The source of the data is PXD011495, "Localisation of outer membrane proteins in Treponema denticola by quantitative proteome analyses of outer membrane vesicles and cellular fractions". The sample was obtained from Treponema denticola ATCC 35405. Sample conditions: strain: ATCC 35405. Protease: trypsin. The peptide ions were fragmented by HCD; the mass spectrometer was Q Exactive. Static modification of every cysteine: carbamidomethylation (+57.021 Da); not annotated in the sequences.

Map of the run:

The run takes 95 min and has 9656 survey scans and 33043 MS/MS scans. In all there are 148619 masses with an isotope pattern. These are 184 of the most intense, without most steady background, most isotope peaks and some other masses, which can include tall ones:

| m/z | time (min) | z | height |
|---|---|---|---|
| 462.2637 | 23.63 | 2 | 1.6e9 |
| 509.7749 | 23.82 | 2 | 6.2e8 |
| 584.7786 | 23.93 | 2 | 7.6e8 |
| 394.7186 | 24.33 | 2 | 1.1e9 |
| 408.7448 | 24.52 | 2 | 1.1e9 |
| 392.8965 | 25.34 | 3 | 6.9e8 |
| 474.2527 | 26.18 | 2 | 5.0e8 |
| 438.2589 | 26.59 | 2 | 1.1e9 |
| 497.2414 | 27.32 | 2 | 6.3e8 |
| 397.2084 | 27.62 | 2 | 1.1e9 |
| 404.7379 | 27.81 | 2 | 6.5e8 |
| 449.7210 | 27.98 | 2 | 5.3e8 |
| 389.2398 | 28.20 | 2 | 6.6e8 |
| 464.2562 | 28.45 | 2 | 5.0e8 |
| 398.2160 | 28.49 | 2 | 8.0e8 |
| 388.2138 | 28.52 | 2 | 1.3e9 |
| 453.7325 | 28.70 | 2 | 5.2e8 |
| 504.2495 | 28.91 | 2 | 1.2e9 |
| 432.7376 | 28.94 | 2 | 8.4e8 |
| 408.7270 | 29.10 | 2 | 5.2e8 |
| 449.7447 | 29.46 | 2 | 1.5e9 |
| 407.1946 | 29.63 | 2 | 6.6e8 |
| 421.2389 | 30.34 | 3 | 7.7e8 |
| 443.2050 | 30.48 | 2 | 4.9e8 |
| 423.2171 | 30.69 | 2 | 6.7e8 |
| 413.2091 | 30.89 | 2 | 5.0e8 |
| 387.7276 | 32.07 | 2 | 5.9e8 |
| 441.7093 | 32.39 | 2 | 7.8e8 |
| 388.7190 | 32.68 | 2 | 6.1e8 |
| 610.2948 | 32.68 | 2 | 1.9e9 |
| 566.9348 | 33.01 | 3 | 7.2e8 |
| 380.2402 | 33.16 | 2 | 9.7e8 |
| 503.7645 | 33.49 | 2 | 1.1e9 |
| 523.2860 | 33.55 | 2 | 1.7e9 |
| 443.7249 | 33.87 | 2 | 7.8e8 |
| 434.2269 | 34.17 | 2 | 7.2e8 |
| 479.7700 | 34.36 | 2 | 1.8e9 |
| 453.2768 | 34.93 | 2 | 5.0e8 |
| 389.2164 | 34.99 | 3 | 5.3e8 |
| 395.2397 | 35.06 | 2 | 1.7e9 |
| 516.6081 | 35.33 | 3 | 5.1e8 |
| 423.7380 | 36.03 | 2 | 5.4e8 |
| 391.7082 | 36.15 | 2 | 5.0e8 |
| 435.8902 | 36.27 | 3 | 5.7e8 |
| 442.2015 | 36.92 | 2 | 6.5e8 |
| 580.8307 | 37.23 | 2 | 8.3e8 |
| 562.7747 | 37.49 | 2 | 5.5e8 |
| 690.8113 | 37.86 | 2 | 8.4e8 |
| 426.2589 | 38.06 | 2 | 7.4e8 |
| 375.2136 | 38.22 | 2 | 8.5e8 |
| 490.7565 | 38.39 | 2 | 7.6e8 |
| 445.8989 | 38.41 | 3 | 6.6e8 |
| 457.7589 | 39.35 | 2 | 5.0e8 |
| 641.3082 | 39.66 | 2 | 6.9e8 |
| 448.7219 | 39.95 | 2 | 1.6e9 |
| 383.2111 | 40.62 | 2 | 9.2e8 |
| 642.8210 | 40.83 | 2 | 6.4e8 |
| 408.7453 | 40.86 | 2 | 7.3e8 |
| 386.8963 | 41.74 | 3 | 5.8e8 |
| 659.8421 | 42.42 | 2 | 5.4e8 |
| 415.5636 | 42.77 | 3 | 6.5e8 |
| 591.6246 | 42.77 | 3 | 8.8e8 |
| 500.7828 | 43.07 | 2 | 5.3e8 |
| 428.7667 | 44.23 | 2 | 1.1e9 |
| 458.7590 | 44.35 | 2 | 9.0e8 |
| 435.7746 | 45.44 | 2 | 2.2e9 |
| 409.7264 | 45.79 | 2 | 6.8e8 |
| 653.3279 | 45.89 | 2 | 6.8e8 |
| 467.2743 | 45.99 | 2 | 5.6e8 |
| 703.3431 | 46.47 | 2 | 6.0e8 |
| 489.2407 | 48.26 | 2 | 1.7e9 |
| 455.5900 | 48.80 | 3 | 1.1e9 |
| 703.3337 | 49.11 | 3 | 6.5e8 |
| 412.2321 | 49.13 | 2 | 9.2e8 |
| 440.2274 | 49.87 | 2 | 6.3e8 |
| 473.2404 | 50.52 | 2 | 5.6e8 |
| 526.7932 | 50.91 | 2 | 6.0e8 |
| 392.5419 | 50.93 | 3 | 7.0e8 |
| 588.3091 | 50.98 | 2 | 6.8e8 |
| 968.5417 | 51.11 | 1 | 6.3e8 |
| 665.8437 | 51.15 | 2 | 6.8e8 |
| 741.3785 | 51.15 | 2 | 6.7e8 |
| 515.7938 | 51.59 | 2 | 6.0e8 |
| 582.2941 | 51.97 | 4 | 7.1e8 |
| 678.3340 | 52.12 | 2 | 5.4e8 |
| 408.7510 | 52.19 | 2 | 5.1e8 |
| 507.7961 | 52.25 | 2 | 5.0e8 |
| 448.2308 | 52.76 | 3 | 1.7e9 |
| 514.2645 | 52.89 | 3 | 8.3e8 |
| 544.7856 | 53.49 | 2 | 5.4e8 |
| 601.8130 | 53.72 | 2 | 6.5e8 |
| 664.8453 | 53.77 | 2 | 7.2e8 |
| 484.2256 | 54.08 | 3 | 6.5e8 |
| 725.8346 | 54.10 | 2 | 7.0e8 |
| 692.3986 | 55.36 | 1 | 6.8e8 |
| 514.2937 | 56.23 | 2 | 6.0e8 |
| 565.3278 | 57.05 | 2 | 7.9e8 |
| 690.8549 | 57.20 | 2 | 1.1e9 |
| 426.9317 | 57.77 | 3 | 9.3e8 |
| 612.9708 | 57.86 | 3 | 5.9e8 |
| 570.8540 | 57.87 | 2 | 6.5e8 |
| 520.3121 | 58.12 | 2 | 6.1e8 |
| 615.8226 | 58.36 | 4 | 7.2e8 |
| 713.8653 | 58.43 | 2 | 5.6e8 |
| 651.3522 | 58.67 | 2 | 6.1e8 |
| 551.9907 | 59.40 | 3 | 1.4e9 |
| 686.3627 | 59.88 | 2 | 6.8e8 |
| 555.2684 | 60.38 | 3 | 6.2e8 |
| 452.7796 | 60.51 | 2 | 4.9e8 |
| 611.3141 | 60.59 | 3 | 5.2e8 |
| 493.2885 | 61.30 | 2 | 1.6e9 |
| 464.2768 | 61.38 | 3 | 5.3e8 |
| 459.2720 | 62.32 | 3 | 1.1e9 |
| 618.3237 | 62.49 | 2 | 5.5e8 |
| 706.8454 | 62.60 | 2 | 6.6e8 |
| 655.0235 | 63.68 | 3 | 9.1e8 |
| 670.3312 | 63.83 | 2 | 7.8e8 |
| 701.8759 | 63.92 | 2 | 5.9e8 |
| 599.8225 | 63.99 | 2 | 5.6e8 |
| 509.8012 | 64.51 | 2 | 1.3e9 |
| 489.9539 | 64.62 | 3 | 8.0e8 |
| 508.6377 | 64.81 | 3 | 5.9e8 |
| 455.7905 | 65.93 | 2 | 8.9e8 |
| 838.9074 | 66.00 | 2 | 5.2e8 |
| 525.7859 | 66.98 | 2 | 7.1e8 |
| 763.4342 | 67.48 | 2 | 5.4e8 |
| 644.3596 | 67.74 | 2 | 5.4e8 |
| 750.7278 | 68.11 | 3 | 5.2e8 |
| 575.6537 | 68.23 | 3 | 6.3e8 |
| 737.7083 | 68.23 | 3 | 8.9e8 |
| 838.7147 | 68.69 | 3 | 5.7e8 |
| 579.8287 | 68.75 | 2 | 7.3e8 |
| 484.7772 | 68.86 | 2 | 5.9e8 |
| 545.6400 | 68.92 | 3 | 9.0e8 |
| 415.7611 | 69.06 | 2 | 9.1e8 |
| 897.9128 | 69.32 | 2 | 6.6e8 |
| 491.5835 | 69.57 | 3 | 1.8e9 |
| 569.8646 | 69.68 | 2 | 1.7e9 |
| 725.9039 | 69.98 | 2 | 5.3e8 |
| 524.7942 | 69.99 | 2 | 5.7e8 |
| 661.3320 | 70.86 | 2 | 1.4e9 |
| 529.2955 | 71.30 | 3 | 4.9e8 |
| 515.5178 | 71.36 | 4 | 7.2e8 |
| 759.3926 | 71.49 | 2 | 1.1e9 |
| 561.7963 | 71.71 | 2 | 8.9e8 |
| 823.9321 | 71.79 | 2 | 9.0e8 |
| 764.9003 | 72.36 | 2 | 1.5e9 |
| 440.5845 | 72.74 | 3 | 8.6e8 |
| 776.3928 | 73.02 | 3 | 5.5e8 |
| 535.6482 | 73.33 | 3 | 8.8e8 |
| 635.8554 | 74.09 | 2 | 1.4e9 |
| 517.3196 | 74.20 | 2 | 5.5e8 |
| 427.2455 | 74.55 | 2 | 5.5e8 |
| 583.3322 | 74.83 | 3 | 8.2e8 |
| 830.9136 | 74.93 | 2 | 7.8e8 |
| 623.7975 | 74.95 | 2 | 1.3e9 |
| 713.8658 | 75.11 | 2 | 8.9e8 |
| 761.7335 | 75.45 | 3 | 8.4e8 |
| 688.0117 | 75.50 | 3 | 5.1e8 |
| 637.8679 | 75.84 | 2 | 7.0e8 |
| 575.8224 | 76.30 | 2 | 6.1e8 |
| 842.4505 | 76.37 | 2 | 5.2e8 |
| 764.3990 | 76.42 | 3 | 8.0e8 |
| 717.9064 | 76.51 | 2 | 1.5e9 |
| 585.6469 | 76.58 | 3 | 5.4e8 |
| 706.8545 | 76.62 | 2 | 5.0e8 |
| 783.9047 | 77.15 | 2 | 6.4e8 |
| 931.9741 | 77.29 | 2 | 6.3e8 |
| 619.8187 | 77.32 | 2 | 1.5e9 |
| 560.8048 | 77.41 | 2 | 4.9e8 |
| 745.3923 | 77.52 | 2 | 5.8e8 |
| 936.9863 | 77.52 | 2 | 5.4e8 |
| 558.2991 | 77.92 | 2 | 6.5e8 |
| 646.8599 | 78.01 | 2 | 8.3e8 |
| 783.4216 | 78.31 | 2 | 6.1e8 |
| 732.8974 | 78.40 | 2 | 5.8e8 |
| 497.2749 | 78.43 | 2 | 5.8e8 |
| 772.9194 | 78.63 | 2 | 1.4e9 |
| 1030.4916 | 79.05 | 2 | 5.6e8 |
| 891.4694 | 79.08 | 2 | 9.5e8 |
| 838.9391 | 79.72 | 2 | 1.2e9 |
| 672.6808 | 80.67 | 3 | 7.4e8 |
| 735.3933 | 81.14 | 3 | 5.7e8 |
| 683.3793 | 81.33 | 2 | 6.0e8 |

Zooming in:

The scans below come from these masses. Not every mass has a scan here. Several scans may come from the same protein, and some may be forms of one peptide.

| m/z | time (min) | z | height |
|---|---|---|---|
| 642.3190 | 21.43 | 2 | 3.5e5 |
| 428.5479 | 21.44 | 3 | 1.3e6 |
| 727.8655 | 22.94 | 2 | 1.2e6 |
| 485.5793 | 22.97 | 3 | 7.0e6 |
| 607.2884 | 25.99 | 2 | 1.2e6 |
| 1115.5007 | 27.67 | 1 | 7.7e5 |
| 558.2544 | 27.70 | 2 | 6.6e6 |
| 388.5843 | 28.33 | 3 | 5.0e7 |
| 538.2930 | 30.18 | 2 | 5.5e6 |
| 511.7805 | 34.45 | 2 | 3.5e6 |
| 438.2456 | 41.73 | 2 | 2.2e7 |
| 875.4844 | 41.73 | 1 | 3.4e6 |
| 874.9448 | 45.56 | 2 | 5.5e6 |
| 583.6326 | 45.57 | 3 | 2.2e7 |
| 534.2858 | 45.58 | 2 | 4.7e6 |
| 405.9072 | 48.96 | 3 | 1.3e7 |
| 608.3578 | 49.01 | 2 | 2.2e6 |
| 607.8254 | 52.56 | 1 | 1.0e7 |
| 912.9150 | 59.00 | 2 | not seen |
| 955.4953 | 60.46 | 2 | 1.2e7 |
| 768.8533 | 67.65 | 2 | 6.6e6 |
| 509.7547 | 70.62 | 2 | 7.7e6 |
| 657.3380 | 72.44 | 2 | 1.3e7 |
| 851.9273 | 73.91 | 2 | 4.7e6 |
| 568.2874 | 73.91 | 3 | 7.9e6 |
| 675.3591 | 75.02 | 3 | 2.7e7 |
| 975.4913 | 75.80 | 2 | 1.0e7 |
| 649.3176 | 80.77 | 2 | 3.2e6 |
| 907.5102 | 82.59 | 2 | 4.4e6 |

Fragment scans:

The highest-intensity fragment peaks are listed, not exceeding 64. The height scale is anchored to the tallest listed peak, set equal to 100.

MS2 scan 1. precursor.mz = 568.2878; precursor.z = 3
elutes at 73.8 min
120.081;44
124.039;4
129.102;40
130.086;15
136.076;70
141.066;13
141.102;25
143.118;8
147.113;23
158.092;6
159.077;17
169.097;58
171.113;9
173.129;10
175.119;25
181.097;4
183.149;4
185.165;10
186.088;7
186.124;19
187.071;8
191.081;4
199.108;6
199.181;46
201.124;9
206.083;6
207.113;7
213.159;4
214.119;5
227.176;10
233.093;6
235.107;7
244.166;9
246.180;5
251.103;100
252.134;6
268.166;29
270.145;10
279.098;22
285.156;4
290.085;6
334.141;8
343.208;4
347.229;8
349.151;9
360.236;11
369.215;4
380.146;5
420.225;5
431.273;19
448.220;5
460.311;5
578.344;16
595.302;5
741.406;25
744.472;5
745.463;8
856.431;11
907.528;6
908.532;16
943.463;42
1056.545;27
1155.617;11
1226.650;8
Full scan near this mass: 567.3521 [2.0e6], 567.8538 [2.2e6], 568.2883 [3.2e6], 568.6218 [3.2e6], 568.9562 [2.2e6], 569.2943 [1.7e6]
Assigned peaks:
- a2, 251.10
- Y immonium, 136.08
- int PA, 169.10
- F immonium, 120.08
- y8, 943.46
- int PAV, 268.17
- y9, 1056.55
- int PA-CO, 141.10
- y6, 741.41
- y1, 175.12
- b2, 279.10
- y4, 431.27
- int GK, 186.12
- y5, 578.34
- y3, 360.24
- y7, 856.43
- y10, 1155.62
- int IS-CO, 173.13
- int VI-CO, 185.17
- int TPA, 270.15
- int AV, 171.11
- int IS, 201.12
- int AV-CO, 143.12
- y11, 1226.65
- y1-NH3, 158.09
- int TPA-H2O, 252.13
- int TP, 199.11
- b3, 380.15
- y3-NH3, 343.21
- int TP-H2O, 181.10
- int VI, 213.16
- int TPAV, 369.22
Best hit: DYTPAVISDYFAGKR
Confidence: 99%

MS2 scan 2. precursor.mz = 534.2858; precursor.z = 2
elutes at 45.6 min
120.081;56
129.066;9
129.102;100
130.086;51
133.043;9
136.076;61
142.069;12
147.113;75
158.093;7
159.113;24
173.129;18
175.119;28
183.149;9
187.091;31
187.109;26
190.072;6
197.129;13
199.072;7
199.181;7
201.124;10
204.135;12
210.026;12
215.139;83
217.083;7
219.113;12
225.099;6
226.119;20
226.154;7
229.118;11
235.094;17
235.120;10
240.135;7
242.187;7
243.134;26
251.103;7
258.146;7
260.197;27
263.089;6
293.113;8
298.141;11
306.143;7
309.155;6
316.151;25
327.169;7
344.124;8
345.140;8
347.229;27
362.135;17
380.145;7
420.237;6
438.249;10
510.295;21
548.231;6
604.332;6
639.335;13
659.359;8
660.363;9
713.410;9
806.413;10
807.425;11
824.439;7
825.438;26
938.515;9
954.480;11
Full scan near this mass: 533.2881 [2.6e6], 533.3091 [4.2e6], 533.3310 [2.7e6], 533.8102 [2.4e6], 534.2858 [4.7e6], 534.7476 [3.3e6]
Assigned peaks:
- y1-H2O, 129.10
- a2, 215.14
- y1, 147.11
- Y immonium, 136.08
- y1-NH3, 130.09
- y3, 347.23
- y2, 260.20
- b2, 243.13
- y7, 825.44
- int ESV, 316.15
- y4, 510.30
- int EYS-H2O, 362.14
- y5, 639.34
- y8, 954.48
- int ESV-H2O, 298.14
- y7-H2O, 807.43
- y2-H2O, 242.19
- int EYS, 380.15
Best hit: IESVEYSIK
Confidence: 99%

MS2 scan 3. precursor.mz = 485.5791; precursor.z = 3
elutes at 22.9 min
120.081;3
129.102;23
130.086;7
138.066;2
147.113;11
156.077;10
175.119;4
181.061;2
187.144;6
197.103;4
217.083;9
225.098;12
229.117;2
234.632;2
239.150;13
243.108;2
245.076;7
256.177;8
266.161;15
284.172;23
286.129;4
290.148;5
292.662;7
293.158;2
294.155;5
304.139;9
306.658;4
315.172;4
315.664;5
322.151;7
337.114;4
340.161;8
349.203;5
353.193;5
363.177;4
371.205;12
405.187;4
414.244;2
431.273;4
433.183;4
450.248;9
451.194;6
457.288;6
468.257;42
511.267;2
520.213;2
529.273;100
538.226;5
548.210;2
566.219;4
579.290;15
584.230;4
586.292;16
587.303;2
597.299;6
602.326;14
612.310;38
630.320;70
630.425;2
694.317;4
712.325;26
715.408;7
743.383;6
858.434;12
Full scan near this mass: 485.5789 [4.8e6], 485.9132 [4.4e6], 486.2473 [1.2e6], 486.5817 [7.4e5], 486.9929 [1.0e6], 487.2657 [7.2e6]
Assigned peaks:
- b5, 529.27
- b6, 630.32
- y4, 468.26
- b6-H2O, 612.31
- y6, 712.33
- y2, 284.17
- y1-H2O, 129.10
- y5-H2O, 579.29
- y2-H2O, 266.16
- a6, 602.33
- b2-NH3, 239.15
- b8, 858.43
- y3, 371.21
- int SH, 225.10
- y1, 147.11
- int PSH-H2O, 304.14
- y4-H2O, 450.25
- int TD, 217.08
- b2, 256.18
- y1-NH3, 130.09
- int PSH, 322.15
- int DE, 245.08
- int EPSH, 451.19
- y5, 597.30
- y5-H2O++, 290.15
- b6++, 315.66
- y3-H2O, 353.19
- b6-H2O++, 306.66
- y6-H2O, 694.32
- int SH-CO, 197.10
- b2-NH3++, 120.08
- b5-H2O, 511.27
- int ID, 229.12
- y4++, 234.63
- b4, 414.24
Best hit: VRGTDTIDEPSHK
Confidence: 99%

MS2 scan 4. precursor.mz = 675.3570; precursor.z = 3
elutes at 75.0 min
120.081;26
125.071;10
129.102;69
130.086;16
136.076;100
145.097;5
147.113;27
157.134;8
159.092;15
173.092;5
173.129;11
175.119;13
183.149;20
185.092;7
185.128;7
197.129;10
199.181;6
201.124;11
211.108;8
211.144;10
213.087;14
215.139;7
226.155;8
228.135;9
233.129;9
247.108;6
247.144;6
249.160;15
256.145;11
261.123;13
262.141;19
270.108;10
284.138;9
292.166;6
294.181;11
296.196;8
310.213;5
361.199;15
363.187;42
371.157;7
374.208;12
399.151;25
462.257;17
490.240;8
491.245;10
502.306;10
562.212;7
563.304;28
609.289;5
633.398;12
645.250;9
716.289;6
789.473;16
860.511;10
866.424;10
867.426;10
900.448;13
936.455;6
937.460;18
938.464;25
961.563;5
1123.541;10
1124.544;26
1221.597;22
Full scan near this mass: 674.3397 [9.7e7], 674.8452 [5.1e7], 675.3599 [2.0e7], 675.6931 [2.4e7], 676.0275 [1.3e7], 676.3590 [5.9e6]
Assigned peaks:
- Y immonium, 136.08
- y1-H2O, 129.10
- y3, 363.19
- y5, 563.30
- y1, 147.11
- int PDGE, 399.15
- y2, 262.14
- y4, 462.26
- y1-NH3, 130.09
- y7, 789.47
- b8, 900.45
- int YPI, 374.21
- int PDG, 270.11
- b4, 502.31
- y8, 860.51
- int PDGEY, 562.21
- b2, 292.17
- y9, 961.56
- int PIPDGE, 609.29
- y3-H2O++, 173.09
Best hit: KYPIPDGEYTAILTVTDK
Confidence: 99%

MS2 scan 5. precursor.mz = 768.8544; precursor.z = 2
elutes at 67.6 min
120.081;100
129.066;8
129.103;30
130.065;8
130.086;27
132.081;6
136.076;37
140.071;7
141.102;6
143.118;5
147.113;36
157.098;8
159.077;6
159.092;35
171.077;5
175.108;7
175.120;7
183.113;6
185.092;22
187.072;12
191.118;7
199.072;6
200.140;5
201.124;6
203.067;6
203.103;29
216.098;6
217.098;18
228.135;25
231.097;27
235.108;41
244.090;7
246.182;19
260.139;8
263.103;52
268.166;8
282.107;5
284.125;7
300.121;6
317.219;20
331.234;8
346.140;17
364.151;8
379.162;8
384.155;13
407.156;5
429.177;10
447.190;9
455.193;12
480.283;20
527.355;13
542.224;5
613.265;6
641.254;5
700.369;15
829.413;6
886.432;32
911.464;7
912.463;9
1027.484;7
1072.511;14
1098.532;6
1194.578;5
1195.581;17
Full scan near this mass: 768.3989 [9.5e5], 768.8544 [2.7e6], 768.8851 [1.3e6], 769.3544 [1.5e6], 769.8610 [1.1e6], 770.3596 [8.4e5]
Assigned peaks:
- F immonium, 120.08
- b2, 263.10
- a2, 235.11
- Y immonium, 136.08
- y1, 147.11
- W immonium, 159.09
- y8, 886.43
- y1-H2O, 129.10
- int TT, 203.10
- y1-NH3, 130.09
- int TT-H2O, 185.09
- y4, 480.28
- y3, 317.22
- y2, 246.18
- b3-H2O, 346.14
- y6, 700.37
- y9, 1072.51
- int GYY, 384.16
- int GE, 187.07
- int GYYA, 455.19
- b4-H2O, 447.19
- b3, 364.15
- int TT-CO, 175.11
- y7, 829.41
- int GE-CO, 159.08
- int GEGY, 407.16
Best hit: FDTTWGEGYYAVK
Confidence: 99%

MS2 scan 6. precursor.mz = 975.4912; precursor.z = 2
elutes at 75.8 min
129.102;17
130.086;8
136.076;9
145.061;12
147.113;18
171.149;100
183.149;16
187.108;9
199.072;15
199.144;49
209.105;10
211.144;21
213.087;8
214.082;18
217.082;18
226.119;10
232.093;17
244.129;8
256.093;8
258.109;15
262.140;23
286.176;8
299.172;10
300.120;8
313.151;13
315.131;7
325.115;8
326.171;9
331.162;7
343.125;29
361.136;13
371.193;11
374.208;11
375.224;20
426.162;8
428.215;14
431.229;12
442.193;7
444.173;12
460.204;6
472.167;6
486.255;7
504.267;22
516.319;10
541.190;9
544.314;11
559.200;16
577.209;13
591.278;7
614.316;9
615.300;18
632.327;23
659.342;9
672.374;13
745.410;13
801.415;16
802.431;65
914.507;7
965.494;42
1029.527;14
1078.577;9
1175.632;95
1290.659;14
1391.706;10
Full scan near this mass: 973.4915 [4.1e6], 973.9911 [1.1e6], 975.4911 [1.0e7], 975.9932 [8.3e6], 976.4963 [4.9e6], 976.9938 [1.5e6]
Assigned peaks:
- a2, 171.15
- y10, 1175.63
- y7, 802.43
- b2, 199.14
- y8, 965.49
- y5, 632.33
- y2, 262.14
- y4, 504.27
- int PL, 211.14
- y3, 375.22
- int SGS-H2O, 214.08
- int SE, 217.08
- y5-NH3, 615.30
- y1, 147.11
- y1-H2O, 129.10
- int SGS, 232.09
- int PL-CO, 183.15
- int SE-H2O, 199.07
- int QE, 258.11
- int GLQE, 428.22
- y11, 1290.66
- y6, 745.41
- int SGSE, 361.14
- int PLYGLQ, 672.37
- int SG, 145.06
- int PLYG, 431.23
- int PLY, 374.21
- int PLYGL, 544.31
- int LQE, 371.19
- y12, 1391.71
- int GLQ, 299.17
- Y immonium, 136.08
- y5-H2O, 614.32
- int DPL, 326.17
- y9, 1078.58
- int VS, 187.11
- y1-NH3, 130.09
- y2-H2O, 244.13
- b3, 286.18
- int DP, 213.09
- int VSGS, 331.16
- y4-H2O, 486.26
Best hit: VVSGSETDPLYGLQELDK
Confidence: 99%

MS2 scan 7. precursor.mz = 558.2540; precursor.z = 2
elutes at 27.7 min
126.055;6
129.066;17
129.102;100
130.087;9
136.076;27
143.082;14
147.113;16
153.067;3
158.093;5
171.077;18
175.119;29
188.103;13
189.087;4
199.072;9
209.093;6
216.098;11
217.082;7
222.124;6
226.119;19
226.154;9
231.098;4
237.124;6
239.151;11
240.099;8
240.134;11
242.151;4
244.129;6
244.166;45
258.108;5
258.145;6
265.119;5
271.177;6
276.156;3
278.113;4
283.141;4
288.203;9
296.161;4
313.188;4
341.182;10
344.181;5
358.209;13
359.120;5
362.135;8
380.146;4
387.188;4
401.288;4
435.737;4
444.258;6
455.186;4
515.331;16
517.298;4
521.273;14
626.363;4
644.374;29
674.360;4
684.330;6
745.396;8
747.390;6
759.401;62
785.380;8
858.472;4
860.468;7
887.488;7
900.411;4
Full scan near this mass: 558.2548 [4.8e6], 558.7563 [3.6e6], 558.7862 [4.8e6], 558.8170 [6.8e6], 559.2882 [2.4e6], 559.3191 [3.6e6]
Assigned peaks:
- y1-H2O, 129.10
- y2, 244.17
- Y immonium, 136.08
- y1, 147.11
- y4, 521.27
- y3, 358.21
- a2, 188.10
- b2, 216.10
- y3-NH3, 341.18
- b2-NH3, 199.07
- y1-NH3, 130.09
- y2-H2O, 226.15
- y6, 785.38
- int DTY-H2O, 362.14
- y5, 684.33
- y7, 900.41
- int DTY, 380.15
Best hit: NTDTYYNPK
Confidence: 99%

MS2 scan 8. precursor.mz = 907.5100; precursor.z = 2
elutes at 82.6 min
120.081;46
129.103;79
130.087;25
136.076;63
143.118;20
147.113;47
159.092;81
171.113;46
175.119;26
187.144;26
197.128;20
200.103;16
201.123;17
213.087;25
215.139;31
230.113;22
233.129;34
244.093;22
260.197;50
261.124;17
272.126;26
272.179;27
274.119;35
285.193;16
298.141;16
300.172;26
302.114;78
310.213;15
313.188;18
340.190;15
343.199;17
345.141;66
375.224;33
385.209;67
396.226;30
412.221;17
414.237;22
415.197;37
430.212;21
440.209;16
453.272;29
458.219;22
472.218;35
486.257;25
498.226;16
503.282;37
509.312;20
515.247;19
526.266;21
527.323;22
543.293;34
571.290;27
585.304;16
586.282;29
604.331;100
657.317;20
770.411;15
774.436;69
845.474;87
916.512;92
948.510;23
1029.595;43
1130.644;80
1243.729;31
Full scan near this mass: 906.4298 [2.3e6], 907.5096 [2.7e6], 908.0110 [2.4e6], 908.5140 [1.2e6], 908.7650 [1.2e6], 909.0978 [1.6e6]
Assigned peaks:
- y5, 604.33
- y9, 916.51
- y8, 845.47
- W immonium, 159.09
- y11, 1130.64
- y1-H2O, 129.10
- int DW, 302.11
- y7, 774.44
- b4, 385.21
- int TQD, 345.14
- y2, 260.20
- y1, 147.11
- b2, 171.11
- y10, 1029.60
- y4, 503.28
- int DWL, 415.20
- int DW-CO, 274.12
- a5, 543.29
- y3, 375.22
- y12, 1243.73
- int LT, 215.14
- b5, 571.29
- int GVD, 272.13
- int LT-CO, 187.14
- int WL, 300.17
- y1-NH3, 130.09
- y4-NH3, 486.26
- y8-H2O++, 414.24
- int TQ, 230.11
- int QD, 244.09
- a2, 143.12
- int LT-H2O, 197.13
- int LAAG, 313.19
- int ITQ, 343.20
- int AAG, 200.10
Best hit: LGVDWLTLAAGITQDIK
Confidence: 99%

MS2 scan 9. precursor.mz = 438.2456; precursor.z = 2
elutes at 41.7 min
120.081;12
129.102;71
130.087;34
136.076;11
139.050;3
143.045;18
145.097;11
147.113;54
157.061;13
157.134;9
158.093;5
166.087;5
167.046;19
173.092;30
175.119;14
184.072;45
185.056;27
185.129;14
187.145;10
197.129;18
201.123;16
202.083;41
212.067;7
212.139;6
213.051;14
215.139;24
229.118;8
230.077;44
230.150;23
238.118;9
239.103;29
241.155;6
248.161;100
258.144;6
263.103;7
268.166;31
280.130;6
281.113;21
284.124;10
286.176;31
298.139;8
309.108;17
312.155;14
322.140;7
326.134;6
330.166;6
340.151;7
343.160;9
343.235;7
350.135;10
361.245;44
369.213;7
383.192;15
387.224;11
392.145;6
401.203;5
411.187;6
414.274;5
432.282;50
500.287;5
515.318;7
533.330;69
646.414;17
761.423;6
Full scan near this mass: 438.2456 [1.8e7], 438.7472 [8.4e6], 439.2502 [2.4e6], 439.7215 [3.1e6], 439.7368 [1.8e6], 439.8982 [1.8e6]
Assigned peaks:
- y2, 248.16
- y1-H2O, 129.10
- y5, 533.33
- y1, 147.11
- y4, 432.28
- b2, 230.08
- y3, 361.25
- a2, 202.08
- y1-NH3, 130.09
- int LTA-H2O, 268.17
- int LTA, 286.18
- int TA, 173.09
- int LT, 215.14
- y2-H2O, 230.15
- int LT-H2O, 197.13
- y6, 646.41
- int DL-CO, 201.12
- int DLT-H2O, 312.16
- b2-NH3, 213.05
- int AL, 185.13
- int TA-CO, 145.10
- int TALT, 387.22
- int LT-CO, 187.15
- b3, 343.16
- int AL-CO, 157.13
- int DL, 229.12
- y5-H2O, 515.32
- y3-H2O, 343.24
- b2-H2O, 212.07
- b3-NH3, 326.13
- int DLT, 330.17
- y4-H2O, 414.27
- int DLTA, 401.20
Best hit: NDLTALTK
Confidence: 99%

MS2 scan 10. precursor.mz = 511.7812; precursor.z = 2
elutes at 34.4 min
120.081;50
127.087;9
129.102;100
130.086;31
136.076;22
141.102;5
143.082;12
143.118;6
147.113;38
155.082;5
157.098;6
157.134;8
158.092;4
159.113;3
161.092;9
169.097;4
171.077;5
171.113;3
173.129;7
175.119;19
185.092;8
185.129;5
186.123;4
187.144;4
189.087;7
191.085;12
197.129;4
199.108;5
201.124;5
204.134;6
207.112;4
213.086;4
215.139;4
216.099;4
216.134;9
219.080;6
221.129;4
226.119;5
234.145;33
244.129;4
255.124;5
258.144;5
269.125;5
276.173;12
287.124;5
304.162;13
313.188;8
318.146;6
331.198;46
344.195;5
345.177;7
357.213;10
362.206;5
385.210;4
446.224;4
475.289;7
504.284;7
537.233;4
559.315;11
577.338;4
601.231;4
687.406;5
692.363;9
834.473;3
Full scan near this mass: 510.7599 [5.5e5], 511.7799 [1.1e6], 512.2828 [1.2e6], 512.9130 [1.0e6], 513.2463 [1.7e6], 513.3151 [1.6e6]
Assigned peaks:
- y1-H2O, 129.10
- F immonium, 120.08
- y3, 331.20
- y1, 147.11
- y2, 234.15
- y1-NH3, 130.09
- int FK, 276.17
- y5, 559.32
- int KLD, 357.21
- y2-H2O, 216.13
- b6, 692.36
- a2, 161.09
- int PS, 185.09
- y3-H2O, 313.19
- int FKLD, 504.28
- b2, 189.09
- int PS-CO, 157.10
- b3-H2O, 318.15
- y6, 687.41
- b2-H2O, 171.08
- y4, 446.22
- b5, 577.34
- int DP, 213.09
- y7, 834.47
Best hit: STFKLDPSK
Confidence: 99%

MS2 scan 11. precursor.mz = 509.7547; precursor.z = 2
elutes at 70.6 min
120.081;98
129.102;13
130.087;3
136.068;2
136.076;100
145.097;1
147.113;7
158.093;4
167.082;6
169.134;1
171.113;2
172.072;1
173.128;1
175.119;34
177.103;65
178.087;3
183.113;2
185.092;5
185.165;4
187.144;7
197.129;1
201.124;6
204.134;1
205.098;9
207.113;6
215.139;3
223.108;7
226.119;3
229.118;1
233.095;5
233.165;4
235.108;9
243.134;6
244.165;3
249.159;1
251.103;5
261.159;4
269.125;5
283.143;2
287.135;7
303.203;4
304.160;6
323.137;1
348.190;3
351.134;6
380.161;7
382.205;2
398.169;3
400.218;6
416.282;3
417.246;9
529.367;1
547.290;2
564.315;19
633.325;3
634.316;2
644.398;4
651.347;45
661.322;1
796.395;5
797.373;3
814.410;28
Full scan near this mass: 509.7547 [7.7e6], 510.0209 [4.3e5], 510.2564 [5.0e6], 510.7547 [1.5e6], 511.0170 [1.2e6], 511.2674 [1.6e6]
Assigned peaks:
- Y immonium, 136.08
- F immonium, 120.08
- a2, 177.10
- y5, 651.35
- y1, 175.12
- y6, 814.41
- y4, 564.32
- y3, 417.25
- int SF, 235.11
- b2, 205.10
- int FYS-H2O, 380.16
- y2-NH3, 287.14
- int YS-CO, 223.11
- y3-NH3, 400.22
- y2, 304.16
- int SF-CO, 207.11
- int LE, 243.13
- int YS-H2O, 233.10
- y6-H2O, 796.40
- int YS, 251.10
- int FL-CO, 233.17
- y1-NH3, 158.09
- int FL, 261.16
- int SFL, 348.19
- int LE-CO, 215.14
- int FYS, 398.17
- y5-NH3, 634.32
- y4-NH3, 547.29
Best hit: GFYSFLER
Confidence: 99%

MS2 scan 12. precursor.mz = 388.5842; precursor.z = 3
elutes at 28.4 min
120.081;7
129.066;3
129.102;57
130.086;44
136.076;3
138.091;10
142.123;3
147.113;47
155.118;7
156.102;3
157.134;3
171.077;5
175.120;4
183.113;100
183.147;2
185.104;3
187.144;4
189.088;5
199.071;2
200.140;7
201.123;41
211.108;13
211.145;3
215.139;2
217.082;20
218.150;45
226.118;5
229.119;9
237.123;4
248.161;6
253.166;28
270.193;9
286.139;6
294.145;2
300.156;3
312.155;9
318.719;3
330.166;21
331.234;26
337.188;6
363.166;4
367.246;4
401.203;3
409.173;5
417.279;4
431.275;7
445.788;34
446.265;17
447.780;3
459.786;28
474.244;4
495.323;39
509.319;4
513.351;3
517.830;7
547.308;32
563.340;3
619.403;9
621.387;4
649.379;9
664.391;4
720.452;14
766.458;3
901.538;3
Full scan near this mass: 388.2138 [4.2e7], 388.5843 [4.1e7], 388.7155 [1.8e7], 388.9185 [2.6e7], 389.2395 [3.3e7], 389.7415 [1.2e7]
Assigned peaks:
- y1-H2O, 129.10
- y1, 147.11
- y1-NH3, 130.09
- b2-NH3, 253.17
- b8++, 459.79
- int PIRPQG, 649.38
- b5-NH3, 619.40
- b2, 270.19
- b7++, 431.28
- b3, 367.25
- b9++, 509.32
- b3-H2O++, 175.12
- b5++, 318.72
- y8++, 447.78
- b8-NH3, 901.54
Best hit: IRPIRPQGVK
Confidence: 99%
Probably co-isolated: EVTDLAK (2+), giving y2 218.15, b2 229.12, b3 330.17, y3 331.23, y4 446.27, y5 547.31

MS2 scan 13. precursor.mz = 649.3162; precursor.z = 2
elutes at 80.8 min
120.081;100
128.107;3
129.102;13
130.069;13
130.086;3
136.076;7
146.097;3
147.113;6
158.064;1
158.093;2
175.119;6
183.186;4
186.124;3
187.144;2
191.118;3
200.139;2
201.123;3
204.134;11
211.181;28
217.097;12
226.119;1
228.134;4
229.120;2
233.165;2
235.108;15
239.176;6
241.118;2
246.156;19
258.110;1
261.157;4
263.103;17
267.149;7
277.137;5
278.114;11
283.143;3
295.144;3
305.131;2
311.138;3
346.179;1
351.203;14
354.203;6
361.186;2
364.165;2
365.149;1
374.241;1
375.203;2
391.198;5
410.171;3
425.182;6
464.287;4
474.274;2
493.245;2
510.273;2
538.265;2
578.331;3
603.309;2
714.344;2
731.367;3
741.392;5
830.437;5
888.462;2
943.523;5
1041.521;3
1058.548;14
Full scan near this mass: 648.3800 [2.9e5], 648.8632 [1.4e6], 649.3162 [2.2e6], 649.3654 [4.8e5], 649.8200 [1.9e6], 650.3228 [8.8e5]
Assigned peaks:
- F immonium, 120.08
- b2, 263.10
- a2, 235.11
- y3, 351.20
- y1-H2O, 129.10
- int YN, 278.11
- y2, 204.13
- Y immonium, 136.08
- int FF-CO, 267.15
- int FYN, 425.18
- y1, 147.11
- y6, 741.39
- int YNL, 391.20
- int LF, 261.16
- y4, 464.29
- int NL, 228.13
- y1-NH3, 130.09
- b3, 410.17
- y5, 578.33
- int FY-CO, 283.14
- int FF, 295.14
- int FY, 311.14
- y2-H2O, 186.12
- int NL-CO, 200.14
- int NLF, 375.20
- y7, 888.46
- int LF-CO, 233.17
- int FYNL, 538.27
Best hit: FDFFYNLFGK
Confidence: 99%

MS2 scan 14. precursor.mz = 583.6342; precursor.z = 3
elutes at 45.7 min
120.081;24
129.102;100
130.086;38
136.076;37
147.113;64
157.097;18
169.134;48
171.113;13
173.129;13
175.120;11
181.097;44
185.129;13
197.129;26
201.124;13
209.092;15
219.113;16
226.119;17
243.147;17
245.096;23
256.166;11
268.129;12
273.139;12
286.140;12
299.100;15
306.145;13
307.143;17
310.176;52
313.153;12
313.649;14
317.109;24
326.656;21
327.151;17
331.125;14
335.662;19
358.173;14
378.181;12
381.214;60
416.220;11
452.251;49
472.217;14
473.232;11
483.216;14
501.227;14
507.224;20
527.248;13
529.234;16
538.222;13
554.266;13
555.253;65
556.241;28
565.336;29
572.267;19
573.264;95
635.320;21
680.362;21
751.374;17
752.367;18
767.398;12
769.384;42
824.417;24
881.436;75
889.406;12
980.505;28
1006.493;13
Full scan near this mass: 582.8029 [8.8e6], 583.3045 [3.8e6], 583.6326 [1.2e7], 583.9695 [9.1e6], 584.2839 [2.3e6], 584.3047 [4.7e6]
Assigned peaks:
- y1-H2O, 129.10
- b5, 573.26
- y9, 881.44
- b5-H2O, 555.25
- y1, 147.11
- y3, 381.21
- y2, 310.18
- y4, 452.25
- int PV-CO, 169.13
- b7, 769.38
- y1-NH3, 130.09
- Y immonium, 136.08
- y5, 565.34
- y10, 980.51
- b5-NH3, 556.24
- int PV, 197.13
- y8, 824.42
- int GGSD, 317.11
- y6, 680.36
- b6-H2O++, 326.66
- b6++, 335.66
- int VG, 157.10
- b2, 243.15
- b7-H2O, 751.37
- b6-NH3++, 327.15
- b2-NH3, 226.12
- b3, 358.17
- int DNT, 331.13
- b4, 472.22
- int LA, 185.13
- int AAY, 306.15
- int NTP, 313.15
- y7, 767.40
- int VVG, 256.17
Best hit: NKDNTPVVGGSDLAAYK
Confidence: 99%
Probably co-isolated: M[Oxidation]PTPSTIEEIKEACK (3+), giving b2 245.10, y2 307.14, y3 378.18, y4 507.22, y5 635.32, y8 1006.49

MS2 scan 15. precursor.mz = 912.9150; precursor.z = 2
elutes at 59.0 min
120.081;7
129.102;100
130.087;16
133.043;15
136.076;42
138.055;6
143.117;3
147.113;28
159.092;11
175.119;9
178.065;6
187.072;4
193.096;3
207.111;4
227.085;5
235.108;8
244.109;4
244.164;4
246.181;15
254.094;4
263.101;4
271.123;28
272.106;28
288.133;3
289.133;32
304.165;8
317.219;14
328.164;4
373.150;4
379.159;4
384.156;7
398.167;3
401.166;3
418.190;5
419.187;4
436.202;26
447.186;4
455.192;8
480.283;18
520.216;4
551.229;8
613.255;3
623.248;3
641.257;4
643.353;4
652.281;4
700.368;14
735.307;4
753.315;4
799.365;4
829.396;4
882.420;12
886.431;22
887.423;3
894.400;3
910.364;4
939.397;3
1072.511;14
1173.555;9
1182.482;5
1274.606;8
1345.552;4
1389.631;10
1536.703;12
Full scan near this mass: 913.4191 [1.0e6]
Compared with scan 5, this peptide measures about 288.12 Da heavier. Shared peaks include scan 5's y1, y2, y3, y4, y6, y8 and y9. Moved by the same mass: scan 5's b2 to 551.23 (b4 here), b3 to 652.28 (b5 here).
Assigned peaks:
- y1-H2O, 129.10
- Y immonium, 136.08
- b2, 289.13
- b2-H2O, 271.12
- y1, 147.11
- b2-NH3, 272.11
- b3, 436.20
- y8, 886.43
- y4, 480.28
- y1-NH3, 130.09
- a1, 133.04
- y2, 246.18
- y3, 317.22
- y6, 700.37
- y9, 1072.51
- y13, 1536.70
- W immonium, 159.09
- y12, 1389.63
- y10, 1173.56
- y11, 1274.61
- int YA, 235.11
- int GYYA, 455.19
- b4, 551.23
- F immonium, 120.08
- int GYY, 384.16
- b3-H2O, 418.19
- b10, 1182.48
- b5, 652.28
- b11, 1345.55
- int GE, 187.07
- int YA-CO, 207.11
- int WGE, 373.15
- b6-H2O, 735.31
- int WG, 244.11
- int FD, 263.10
- int TW, 288.13
- b7, 939.40
Best hit: CKFDTTWGEGYYAVK
Confidence: 99%

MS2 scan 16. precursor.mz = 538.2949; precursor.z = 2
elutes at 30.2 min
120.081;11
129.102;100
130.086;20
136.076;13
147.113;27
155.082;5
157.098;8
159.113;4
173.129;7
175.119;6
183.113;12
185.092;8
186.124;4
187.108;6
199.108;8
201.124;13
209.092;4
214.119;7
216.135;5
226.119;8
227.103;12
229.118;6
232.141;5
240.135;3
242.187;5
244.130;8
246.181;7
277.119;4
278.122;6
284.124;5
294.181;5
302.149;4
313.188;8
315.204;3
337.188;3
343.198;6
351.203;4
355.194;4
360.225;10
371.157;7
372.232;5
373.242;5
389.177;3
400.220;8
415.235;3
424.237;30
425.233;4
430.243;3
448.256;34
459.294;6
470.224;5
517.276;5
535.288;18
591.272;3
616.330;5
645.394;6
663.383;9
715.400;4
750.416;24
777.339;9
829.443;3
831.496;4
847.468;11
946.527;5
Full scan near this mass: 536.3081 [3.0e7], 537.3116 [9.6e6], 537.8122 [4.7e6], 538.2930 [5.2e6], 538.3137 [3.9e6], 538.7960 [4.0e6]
Assigned peaks:
- y1-H2O, 129.10
- y4, 448.26
- y8++, 424.24
- y1, 147.11
- y7, 750.42
- y1-NH3, 130.09
- y5, 535.29
- a2, 201.12
- y8, 847.47
- F immonium, 120.08
- y6, 663.38
- int PSK, 313.19
- int PSKS, 400.22
- b2, 229.12
- y2, 294.18
- y5-H2O, 517.28
- int PGF, 302.15
- y3, 351.20
- y4-H2O, 430.24
- y8-H2O++, 415.24
Best hit: LDPSKSPGFK
Confidence: 99%
Probably co-isolated: KDSVSVVNVK (2+), giving b2 244.13, y2 246.18, y3 360.23, y4 459.29, b6 616.33, y6 645.39, b7 715.40, b8 829.44, y8 831.50, y9 946.53

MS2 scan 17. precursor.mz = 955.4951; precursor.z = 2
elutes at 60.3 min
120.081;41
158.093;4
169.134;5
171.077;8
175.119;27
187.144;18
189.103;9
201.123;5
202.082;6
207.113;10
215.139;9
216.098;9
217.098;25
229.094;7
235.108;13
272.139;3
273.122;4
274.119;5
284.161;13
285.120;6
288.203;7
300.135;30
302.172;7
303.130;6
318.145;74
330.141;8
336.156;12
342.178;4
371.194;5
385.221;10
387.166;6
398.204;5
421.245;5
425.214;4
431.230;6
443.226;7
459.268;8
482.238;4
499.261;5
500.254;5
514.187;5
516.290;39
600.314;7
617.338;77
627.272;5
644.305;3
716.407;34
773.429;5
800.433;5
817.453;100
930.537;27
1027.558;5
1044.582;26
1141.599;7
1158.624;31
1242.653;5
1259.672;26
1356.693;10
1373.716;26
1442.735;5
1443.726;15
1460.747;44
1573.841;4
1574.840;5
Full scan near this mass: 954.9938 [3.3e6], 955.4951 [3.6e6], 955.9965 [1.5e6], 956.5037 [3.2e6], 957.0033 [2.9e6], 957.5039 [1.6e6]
Assigned peaks:
- y8, 817.45
- y6, 617.34
- b3-H2O, 318.15
- y14, 1460.75
- F immonium, 120.08
- y5, 516.29
- y7, 716.41
- y11, 1158.62
- y9, 930.54
- y1, 175.12
- y13, 1373.72
- y12, 1259.67
- y10, 1044.58
- b2-H2O, 217.10
- int TL-CO, 187.14
- y14-NH3, 1443.73
- b2, 235.11
- int STL-H2O, 284.16
- b3, 336.16
- y13-NH3, 1356.69
- a2, 207.11
- y3-NH3, 385.22
- int TL, 215.14
- int NT, 216.10
- y4, 459.27
- int NTN, 330.14
- y2, 288.20
- y6-NH3, 600.31
- int NN, 229.09
- int STL, 302.17
- y11-NH3, 1141.60
- int TNNI, 443.23
- b4-H2O, 431.23
- int SN, 202.08
- int SNT, 303.13
- int SNT-H2O, 285.12
- y10-NH3, 1027.56
- y14-H2O, 1442.74
- int LS, 201.12
- y8-NH3, 800.43
- y5-NH3, 499.26
- y15 13C, 1574.84
- y12-NH3, 1242.65
- y15, 1573.84
- y1-NH3, 158.09
- int NNI, 342.18
Best hit: FSTLSNTNNITVTGGNLR isolated at M+1
Confidence: 99%

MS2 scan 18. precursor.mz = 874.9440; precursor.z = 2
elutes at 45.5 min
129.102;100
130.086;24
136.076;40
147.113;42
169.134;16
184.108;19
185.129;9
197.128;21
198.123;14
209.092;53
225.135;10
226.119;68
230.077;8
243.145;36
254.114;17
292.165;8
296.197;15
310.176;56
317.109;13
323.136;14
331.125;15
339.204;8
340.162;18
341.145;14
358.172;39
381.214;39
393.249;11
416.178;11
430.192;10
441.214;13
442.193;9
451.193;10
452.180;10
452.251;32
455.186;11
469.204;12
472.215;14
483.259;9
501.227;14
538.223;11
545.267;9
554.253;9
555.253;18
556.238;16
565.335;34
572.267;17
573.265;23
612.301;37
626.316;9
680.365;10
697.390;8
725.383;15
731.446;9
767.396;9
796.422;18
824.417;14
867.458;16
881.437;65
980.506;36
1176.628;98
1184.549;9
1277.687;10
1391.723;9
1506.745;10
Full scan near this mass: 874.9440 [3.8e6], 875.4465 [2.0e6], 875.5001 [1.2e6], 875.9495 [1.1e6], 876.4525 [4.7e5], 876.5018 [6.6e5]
The same neutral mass as scan 14, at another charge and at about the same time. Shared peaks include that scan's y3, y4, y5, y6, y7, y8, y9 and y10.
Assigned peaks:
- y1-H2O, 129.10
- y12, 1176.63
- b2-NH3, 226.12
- y9, 881.44
- y2, 310.18
- y1, 147.11
- Y immonium, 136.08
- b3, 358.17
- y3, 381.21
- b2, 243.15
- y10, 980.51
- y5, 565.34
- y4, 452.25
- y1-NH3, 130.09
- b5, 573.27
- int PV, 197.13
- b5-H2O, 555.25
- b3-H2O, 340.16
- int PV-CO, 169.13
- b5-NH3, 556.24
- int PVV, 296.20
- int DNT, 331.13
- b3-NH3, 341.15
- y8, 824.42
- b4, 472.22
- int GGSD, 317.11
- b4-NH3, 455.19
- y15, 1506.75
- y6, 680.37
- b2-H2O, 225.14
- y14, 1391.72
- y7, 767.40
- b12, 1184.55
- int LA, 185.13
- a5, 545.27
- int DN, 230.08
- y2-H2O, 292.17
Best hit: NKDNTPVVGGSDLAAYK
Confidence: 99%

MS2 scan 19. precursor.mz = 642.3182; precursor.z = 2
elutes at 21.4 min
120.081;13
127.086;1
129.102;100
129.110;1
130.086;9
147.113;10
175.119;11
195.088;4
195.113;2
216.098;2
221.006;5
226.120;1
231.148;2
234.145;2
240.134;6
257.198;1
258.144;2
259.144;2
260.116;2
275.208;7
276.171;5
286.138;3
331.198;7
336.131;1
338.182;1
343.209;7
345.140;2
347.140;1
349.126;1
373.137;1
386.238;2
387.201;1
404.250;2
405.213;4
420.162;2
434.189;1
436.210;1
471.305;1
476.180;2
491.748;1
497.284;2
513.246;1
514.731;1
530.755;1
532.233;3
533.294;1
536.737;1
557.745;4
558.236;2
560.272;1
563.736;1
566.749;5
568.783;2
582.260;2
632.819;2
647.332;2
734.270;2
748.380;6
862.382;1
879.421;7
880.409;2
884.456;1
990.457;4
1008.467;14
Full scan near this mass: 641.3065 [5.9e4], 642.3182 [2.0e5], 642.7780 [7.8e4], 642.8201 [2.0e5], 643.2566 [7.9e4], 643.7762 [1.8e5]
Assigned peaks:
- y1-H2O, 129.10
- y8, 1008.47
- F immonium, 120.08
- y1, 147.11
- y1-NH3, 130.09
- y7, 879.42
- y2, 275.21
- y6, 748.38
- b2, 276.17
- b3, 405.21
- y8-H2O, 990.46
- int TNE, 345.14
- y3, 404.25
- y5, 647.33
- b2-NH3, 259.14
- y9++, 568.78
- int EMTN, 476.18
- y3-H2O, 386.24
- y2-H2O, 257.20
- y9-NH3++, 560.27
- int NEE, 373.14
- y4, 533.29
- b3-H2O, 387.20
- int MTN, 347.14
- b7-H2O, 862.38
Best hit: FKEMTNEEKK
Confidence: 99%

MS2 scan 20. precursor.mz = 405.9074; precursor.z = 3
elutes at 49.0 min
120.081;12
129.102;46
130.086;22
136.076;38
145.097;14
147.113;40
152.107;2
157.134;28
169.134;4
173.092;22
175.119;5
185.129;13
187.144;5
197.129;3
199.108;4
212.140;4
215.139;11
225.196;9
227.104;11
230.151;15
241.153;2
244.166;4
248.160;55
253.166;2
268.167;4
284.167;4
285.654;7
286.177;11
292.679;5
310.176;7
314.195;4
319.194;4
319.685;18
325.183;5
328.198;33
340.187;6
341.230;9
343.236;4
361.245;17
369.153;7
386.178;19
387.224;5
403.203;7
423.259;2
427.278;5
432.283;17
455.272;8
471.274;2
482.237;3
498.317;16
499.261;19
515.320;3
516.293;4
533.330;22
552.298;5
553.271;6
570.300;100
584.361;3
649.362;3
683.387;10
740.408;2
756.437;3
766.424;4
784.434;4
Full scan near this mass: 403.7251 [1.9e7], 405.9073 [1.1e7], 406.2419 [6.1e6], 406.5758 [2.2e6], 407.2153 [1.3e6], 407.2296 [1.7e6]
Against scan 9, this peptide measures about 340.22 Da heavier. The peaks in common include that scan's y1, y2, y3, y4 and y5. Shifted by that mass: that scan's b2 to 570.30 (b5 here), b3 to 683.39 (b6 here).
Assigned peaks:
- b5, 570.30
- y2, 248.16
- y1-H2O, 129.10
- y1, 147.11
- a2, 157.13
- y1-NH3, 130.09
- y5, 533.33
- int TA, 173.09
- int LRND, 499.26
- int RND, 386.18
- y3, 361.25
- y4, 432.28
- y2-H2O, 230.15
- int TA-CO, 145.10
- b2, 185.13
- int LTA, 286.18
- int LT, 215.14
- b6, 683.39
- b3, 341.23
- b4, 455.27
- b5++, 285.65
- b5-NH3, 553.27
- a4, 427.28
- int TALT, 387.22
- int LT-CO, 187.14
- b7-H2O, 766.42
- y3-H2O, 343.24
- y9++, 516.29
- b7, 784.43
- int LTA-H2O, 268.17
- int LT-H2O, 197.13
- y5-H2O, 515.32
- a7, 756.44
Best hit: ALRNDLTALTK
Confidence: 99%

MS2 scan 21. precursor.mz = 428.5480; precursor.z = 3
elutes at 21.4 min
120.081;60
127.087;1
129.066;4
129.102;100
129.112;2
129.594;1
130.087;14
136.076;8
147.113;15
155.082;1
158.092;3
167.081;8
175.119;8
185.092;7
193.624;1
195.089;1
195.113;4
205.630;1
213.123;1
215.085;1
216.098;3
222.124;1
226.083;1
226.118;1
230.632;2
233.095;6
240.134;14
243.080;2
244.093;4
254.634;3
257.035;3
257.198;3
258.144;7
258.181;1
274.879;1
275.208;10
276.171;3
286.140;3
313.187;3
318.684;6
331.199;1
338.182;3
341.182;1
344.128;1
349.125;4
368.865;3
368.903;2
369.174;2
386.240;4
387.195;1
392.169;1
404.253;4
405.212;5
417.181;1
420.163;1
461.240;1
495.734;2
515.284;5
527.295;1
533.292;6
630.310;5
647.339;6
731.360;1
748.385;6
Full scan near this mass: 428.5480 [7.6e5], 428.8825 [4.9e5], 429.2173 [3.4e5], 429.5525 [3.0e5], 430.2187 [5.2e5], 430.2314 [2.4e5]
The same neutral mass as scan 19, in a different charge state and at about the same time. The peaks in common include scan 19's b2, b3, y1, y2, y3, y4, y5 and y6.
Assigned peaks:
- y1-H2O, 129.10
- F immonium, 120.08
- y1, 147.11
- y1-NH3, 130.09
- y2, 275.21
- y4-H2O++, 258.14
- int MT, 233.10
- y5, 647.34
- y6, 748.39
- y4, 533.29
- y4-H2O, 515.28
- b3, 405.21
- y5-NH3, 630.31
- y3-H2O, 386.24
- y3, 404.25
- int NE, 244.09
- b2, 276.17
- int TN, 216.10
- y2-H2O, 257.20
- y8-H2O++, 495.73
- y3-H2O++, 193.62
- y2-NH3, 258.18
- y2-NH3++, 129.59
- y6-NH3, 731.36
- int NE-H2O, 226.08
- int MT-H2O, 215.09
Best hit: FKEMTNEEKK
Confidence: 99%

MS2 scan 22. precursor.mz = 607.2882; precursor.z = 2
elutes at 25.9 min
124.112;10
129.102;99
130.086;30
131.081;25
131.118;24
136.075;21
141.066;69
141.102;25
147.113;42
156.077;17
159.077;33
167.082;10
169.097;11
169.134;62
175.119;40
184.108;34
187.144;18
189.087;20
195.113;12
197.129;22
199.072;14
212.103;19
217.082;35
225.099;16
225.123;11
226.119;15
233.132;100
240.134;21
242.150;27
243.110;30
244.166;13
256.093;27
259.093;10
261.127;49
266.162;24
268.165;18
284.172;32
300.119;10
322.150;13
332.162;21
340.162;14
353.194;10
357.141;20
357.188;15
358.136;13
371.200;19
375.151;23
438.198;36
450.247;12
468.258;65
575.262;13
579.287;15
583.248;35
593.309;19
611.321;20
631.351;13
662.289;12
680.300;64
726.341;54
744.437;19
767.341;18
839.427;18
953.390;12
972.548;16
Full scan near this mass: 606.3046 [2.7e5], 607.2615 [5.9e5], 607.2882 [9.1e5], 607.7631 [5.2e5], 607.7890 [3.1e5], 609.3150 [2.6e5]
Compared with scan 3, this peptide measures about 241.15 Da lighter. Recurring here: scan 3's y1, y2, y3 and y4.
Assigned peaks:
- y1-H2O, 129.10
- b2-H2O, 141.07
- y4, 468.26
- y6, 726.34
- y1, 147.11
- b2, 159.08
- y2, 284.17
- y1-NH3, 130.09
- b3-H2O, 256.09
- a2, 131.08
- y2-H2O, 266.16
- b4, 375.15
- b4-H2O, 357.14
- y5, 611.32
- y3, 371.20
- y5-H2O, 593.31
- y7, 839.43
- int PSH, 322.15
- y4-H2O, 450.25
- y3-H2O, 353.19
Best hit: GTDTIDE[Methyl]PSHK
Confidence: 90%

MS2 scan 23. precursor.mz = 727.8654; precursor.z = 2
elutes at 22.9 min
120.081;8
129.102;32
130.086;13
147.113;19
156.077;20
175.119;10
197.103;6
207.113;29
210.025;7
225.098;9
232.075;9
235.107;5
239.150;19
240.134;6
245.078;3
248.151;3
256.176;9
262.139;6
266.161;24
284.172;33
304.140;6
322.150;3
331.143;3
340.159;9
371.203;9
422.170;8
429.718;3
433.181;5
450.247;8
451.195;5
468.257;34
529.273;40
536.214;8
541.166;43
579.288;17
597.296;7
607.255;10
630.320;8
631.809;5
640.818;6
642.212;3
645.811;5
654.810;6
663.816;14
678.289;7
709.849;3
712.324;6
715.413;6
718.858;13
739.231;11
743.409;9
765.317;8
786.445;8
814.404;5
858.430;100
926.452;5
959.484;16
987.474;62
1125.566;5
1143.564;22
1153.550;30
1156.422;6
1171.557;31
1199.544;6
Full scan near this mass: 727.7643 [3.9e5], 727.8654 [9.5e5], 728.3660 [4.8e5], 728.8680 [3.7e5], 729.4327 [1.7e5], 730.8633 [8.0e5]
Same neutral mass as scan 3, at another charge and at about the same time. The peaks in common include that scan's b6, b8, y1, y2, y3, y4, y5 and y6.
Assigned peaks:
- b8, 858.43
- b9, 987.47
- b5, 529.27
- y4, 468.26
- y2, 284.17
- y1-H2O, 129.10
- b11, 1171.56
- b11-H2O, 1153.55
- y2-H2O, 266.16
- a11, 1143.56
- y1, 147.11
- b2-NH3, 239.15
- y5-H2O, 579.29
- a9, 959.48
- y1-NH3, 130.09
- precursor-H2O++, 718.86
- b2, 256.18
- int SH, 225.10
- y3, 371.20
- b7, 743.41
- b6, 630.32
- y4-H2O, 450.25
- y5, 597.30
- y6, 712.32
- int PSH-H2O, 304.14
- b12++, 654.81
- int SH-CO, 197.10
- a7, 715.41
- y11, 1199.54
- y8, 926.45
- int EPSH, 451.20
- b12-H2O++, 645.81
- b8++, 429.72
- int PSH, 322.15
- int DE, 245.08
Best hit: VRGTDTIDEPSHK
Confidence: 99%

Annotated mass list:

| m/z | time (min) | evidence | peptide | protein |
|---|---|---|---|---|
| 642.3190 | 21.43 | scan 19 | FKEMTNEEKK | Uncharacterized protein (Q73PV8) |
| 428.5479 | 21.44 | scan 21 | FKEMTNEEKK | Uncharacterized protein (Q73PV8) |
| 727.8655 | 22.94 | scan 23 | VRGTDTIDEPSHK | Uncharacterized protein (Q73J68) |
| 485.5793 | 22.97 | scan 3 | VRGTDTIDEPSHK | Uncharacterized protein (Q73J68) |
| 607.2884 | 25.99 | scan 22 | GTDTIDE[Methyl]PSHK | Uncharacterized protein (Q73J68) |
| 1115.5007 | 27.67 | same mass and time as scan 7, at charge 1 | NTDTYYNPK | Uncharacterized protein (Q73PV8) |
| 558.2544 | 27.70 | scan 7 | NTDTYYNPK | Uncharacterized protein (Q73PV8) |
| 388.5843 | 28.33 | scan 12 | IRPIRPQGVK | Uncharacterized protein (Q73J68) |
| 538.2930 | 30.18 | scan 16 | LDPSKSPGFK | Uncharacterized protein (Q73J68) |
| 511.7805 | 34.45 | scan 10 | STFKLDPSK | Uncharacterized protein (Q73J68) |
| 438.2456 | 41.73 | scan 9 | NDLTALTK | Uncharacterized protein (Q73J68) |
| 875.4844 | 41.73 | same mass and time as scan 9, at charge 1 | NDLTALTK | Uncharacterized protein (Q73J68) |
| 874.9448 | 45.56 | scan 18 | NKDNTPVVGGSDLAAYK | Uncharacterized protein (Q73J68) |
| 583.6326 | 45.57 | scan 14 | NKDNTPVVGGSDLAAYK | Uncharacterized protein (Q73J68) |
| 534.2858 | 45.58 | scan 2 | IESVEYSIK | Uncharacterized protein (Q73PV8) |
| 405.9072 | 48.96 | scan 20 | ALRNDLTALTK | Uncharacterized protein (Q73J68) |
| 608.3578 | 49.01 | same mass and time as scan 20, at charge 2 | ALRNDLTALTK | Uncharacterized protein (Q73J68) |
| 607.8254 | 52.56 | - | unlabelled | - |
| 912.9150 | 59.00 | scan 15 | CKFDTTWGEGYYAVK | Uncharacterized protein (Q73J68) |
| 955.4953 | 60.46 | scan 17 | FSTLSNTNNITVTGGNLR isolated at M+1 | Uncharacterized protein (Q73J68) |
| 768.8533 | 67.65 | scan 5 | FDTTWGEGYYAVK | Uncharacterized protein (Q73J68) |
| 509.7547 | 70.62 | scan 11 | GFYSFLER | Uncharacterized protein (Q73PV8) |
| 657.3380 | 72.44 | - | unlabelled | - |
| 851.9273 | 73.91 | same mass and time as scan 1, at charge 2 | DYTPAVISDYFAGKR | Uncharacterized protein (Q73J68) |
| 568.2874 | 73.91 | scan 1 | DYTPAVISDYFAGKR | Uncharacterized protein (Q73J68) |
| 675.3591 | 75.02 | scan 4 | KYPIPDGEYTAILTVTDK | Uncharacterized protein (Q73J68) |
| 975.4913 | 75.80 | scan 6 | VVSGSETDPLYGLQELDK | Uncharacterized protein (Q73J68) |
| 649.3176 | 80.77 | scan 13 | FDFFYNLFGK | Uncharacterized protein (Q73PV8) |
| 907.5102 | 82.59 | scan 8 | LGVDWLTLAAGITQDIK | Uncharacterized protein (Q73PV8) |

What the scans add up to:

- Scans 1, 3, 4, 5, 6, 9, 10, 12, 14, 15, 16, 17, 18, 20, 22 and 23: 14 peptides of Uncharacterized protein (TDE_2708, Q73J68). These scans cover residues 65-82, 175-192, 238-252, 265-275, 288-301, 341-357, 392-409, 412-439 and 467-476 of its 2120 residues.
- Scans 2, 7, 8, 11, 13, 19 and 21: 6 peptides of Uncharacterized protein (TDE_0688, Q73PV8). These scans cover residues 40-48, 217-233, 280-289, 342-349, 356-365 and 435-443 of its 501 residues.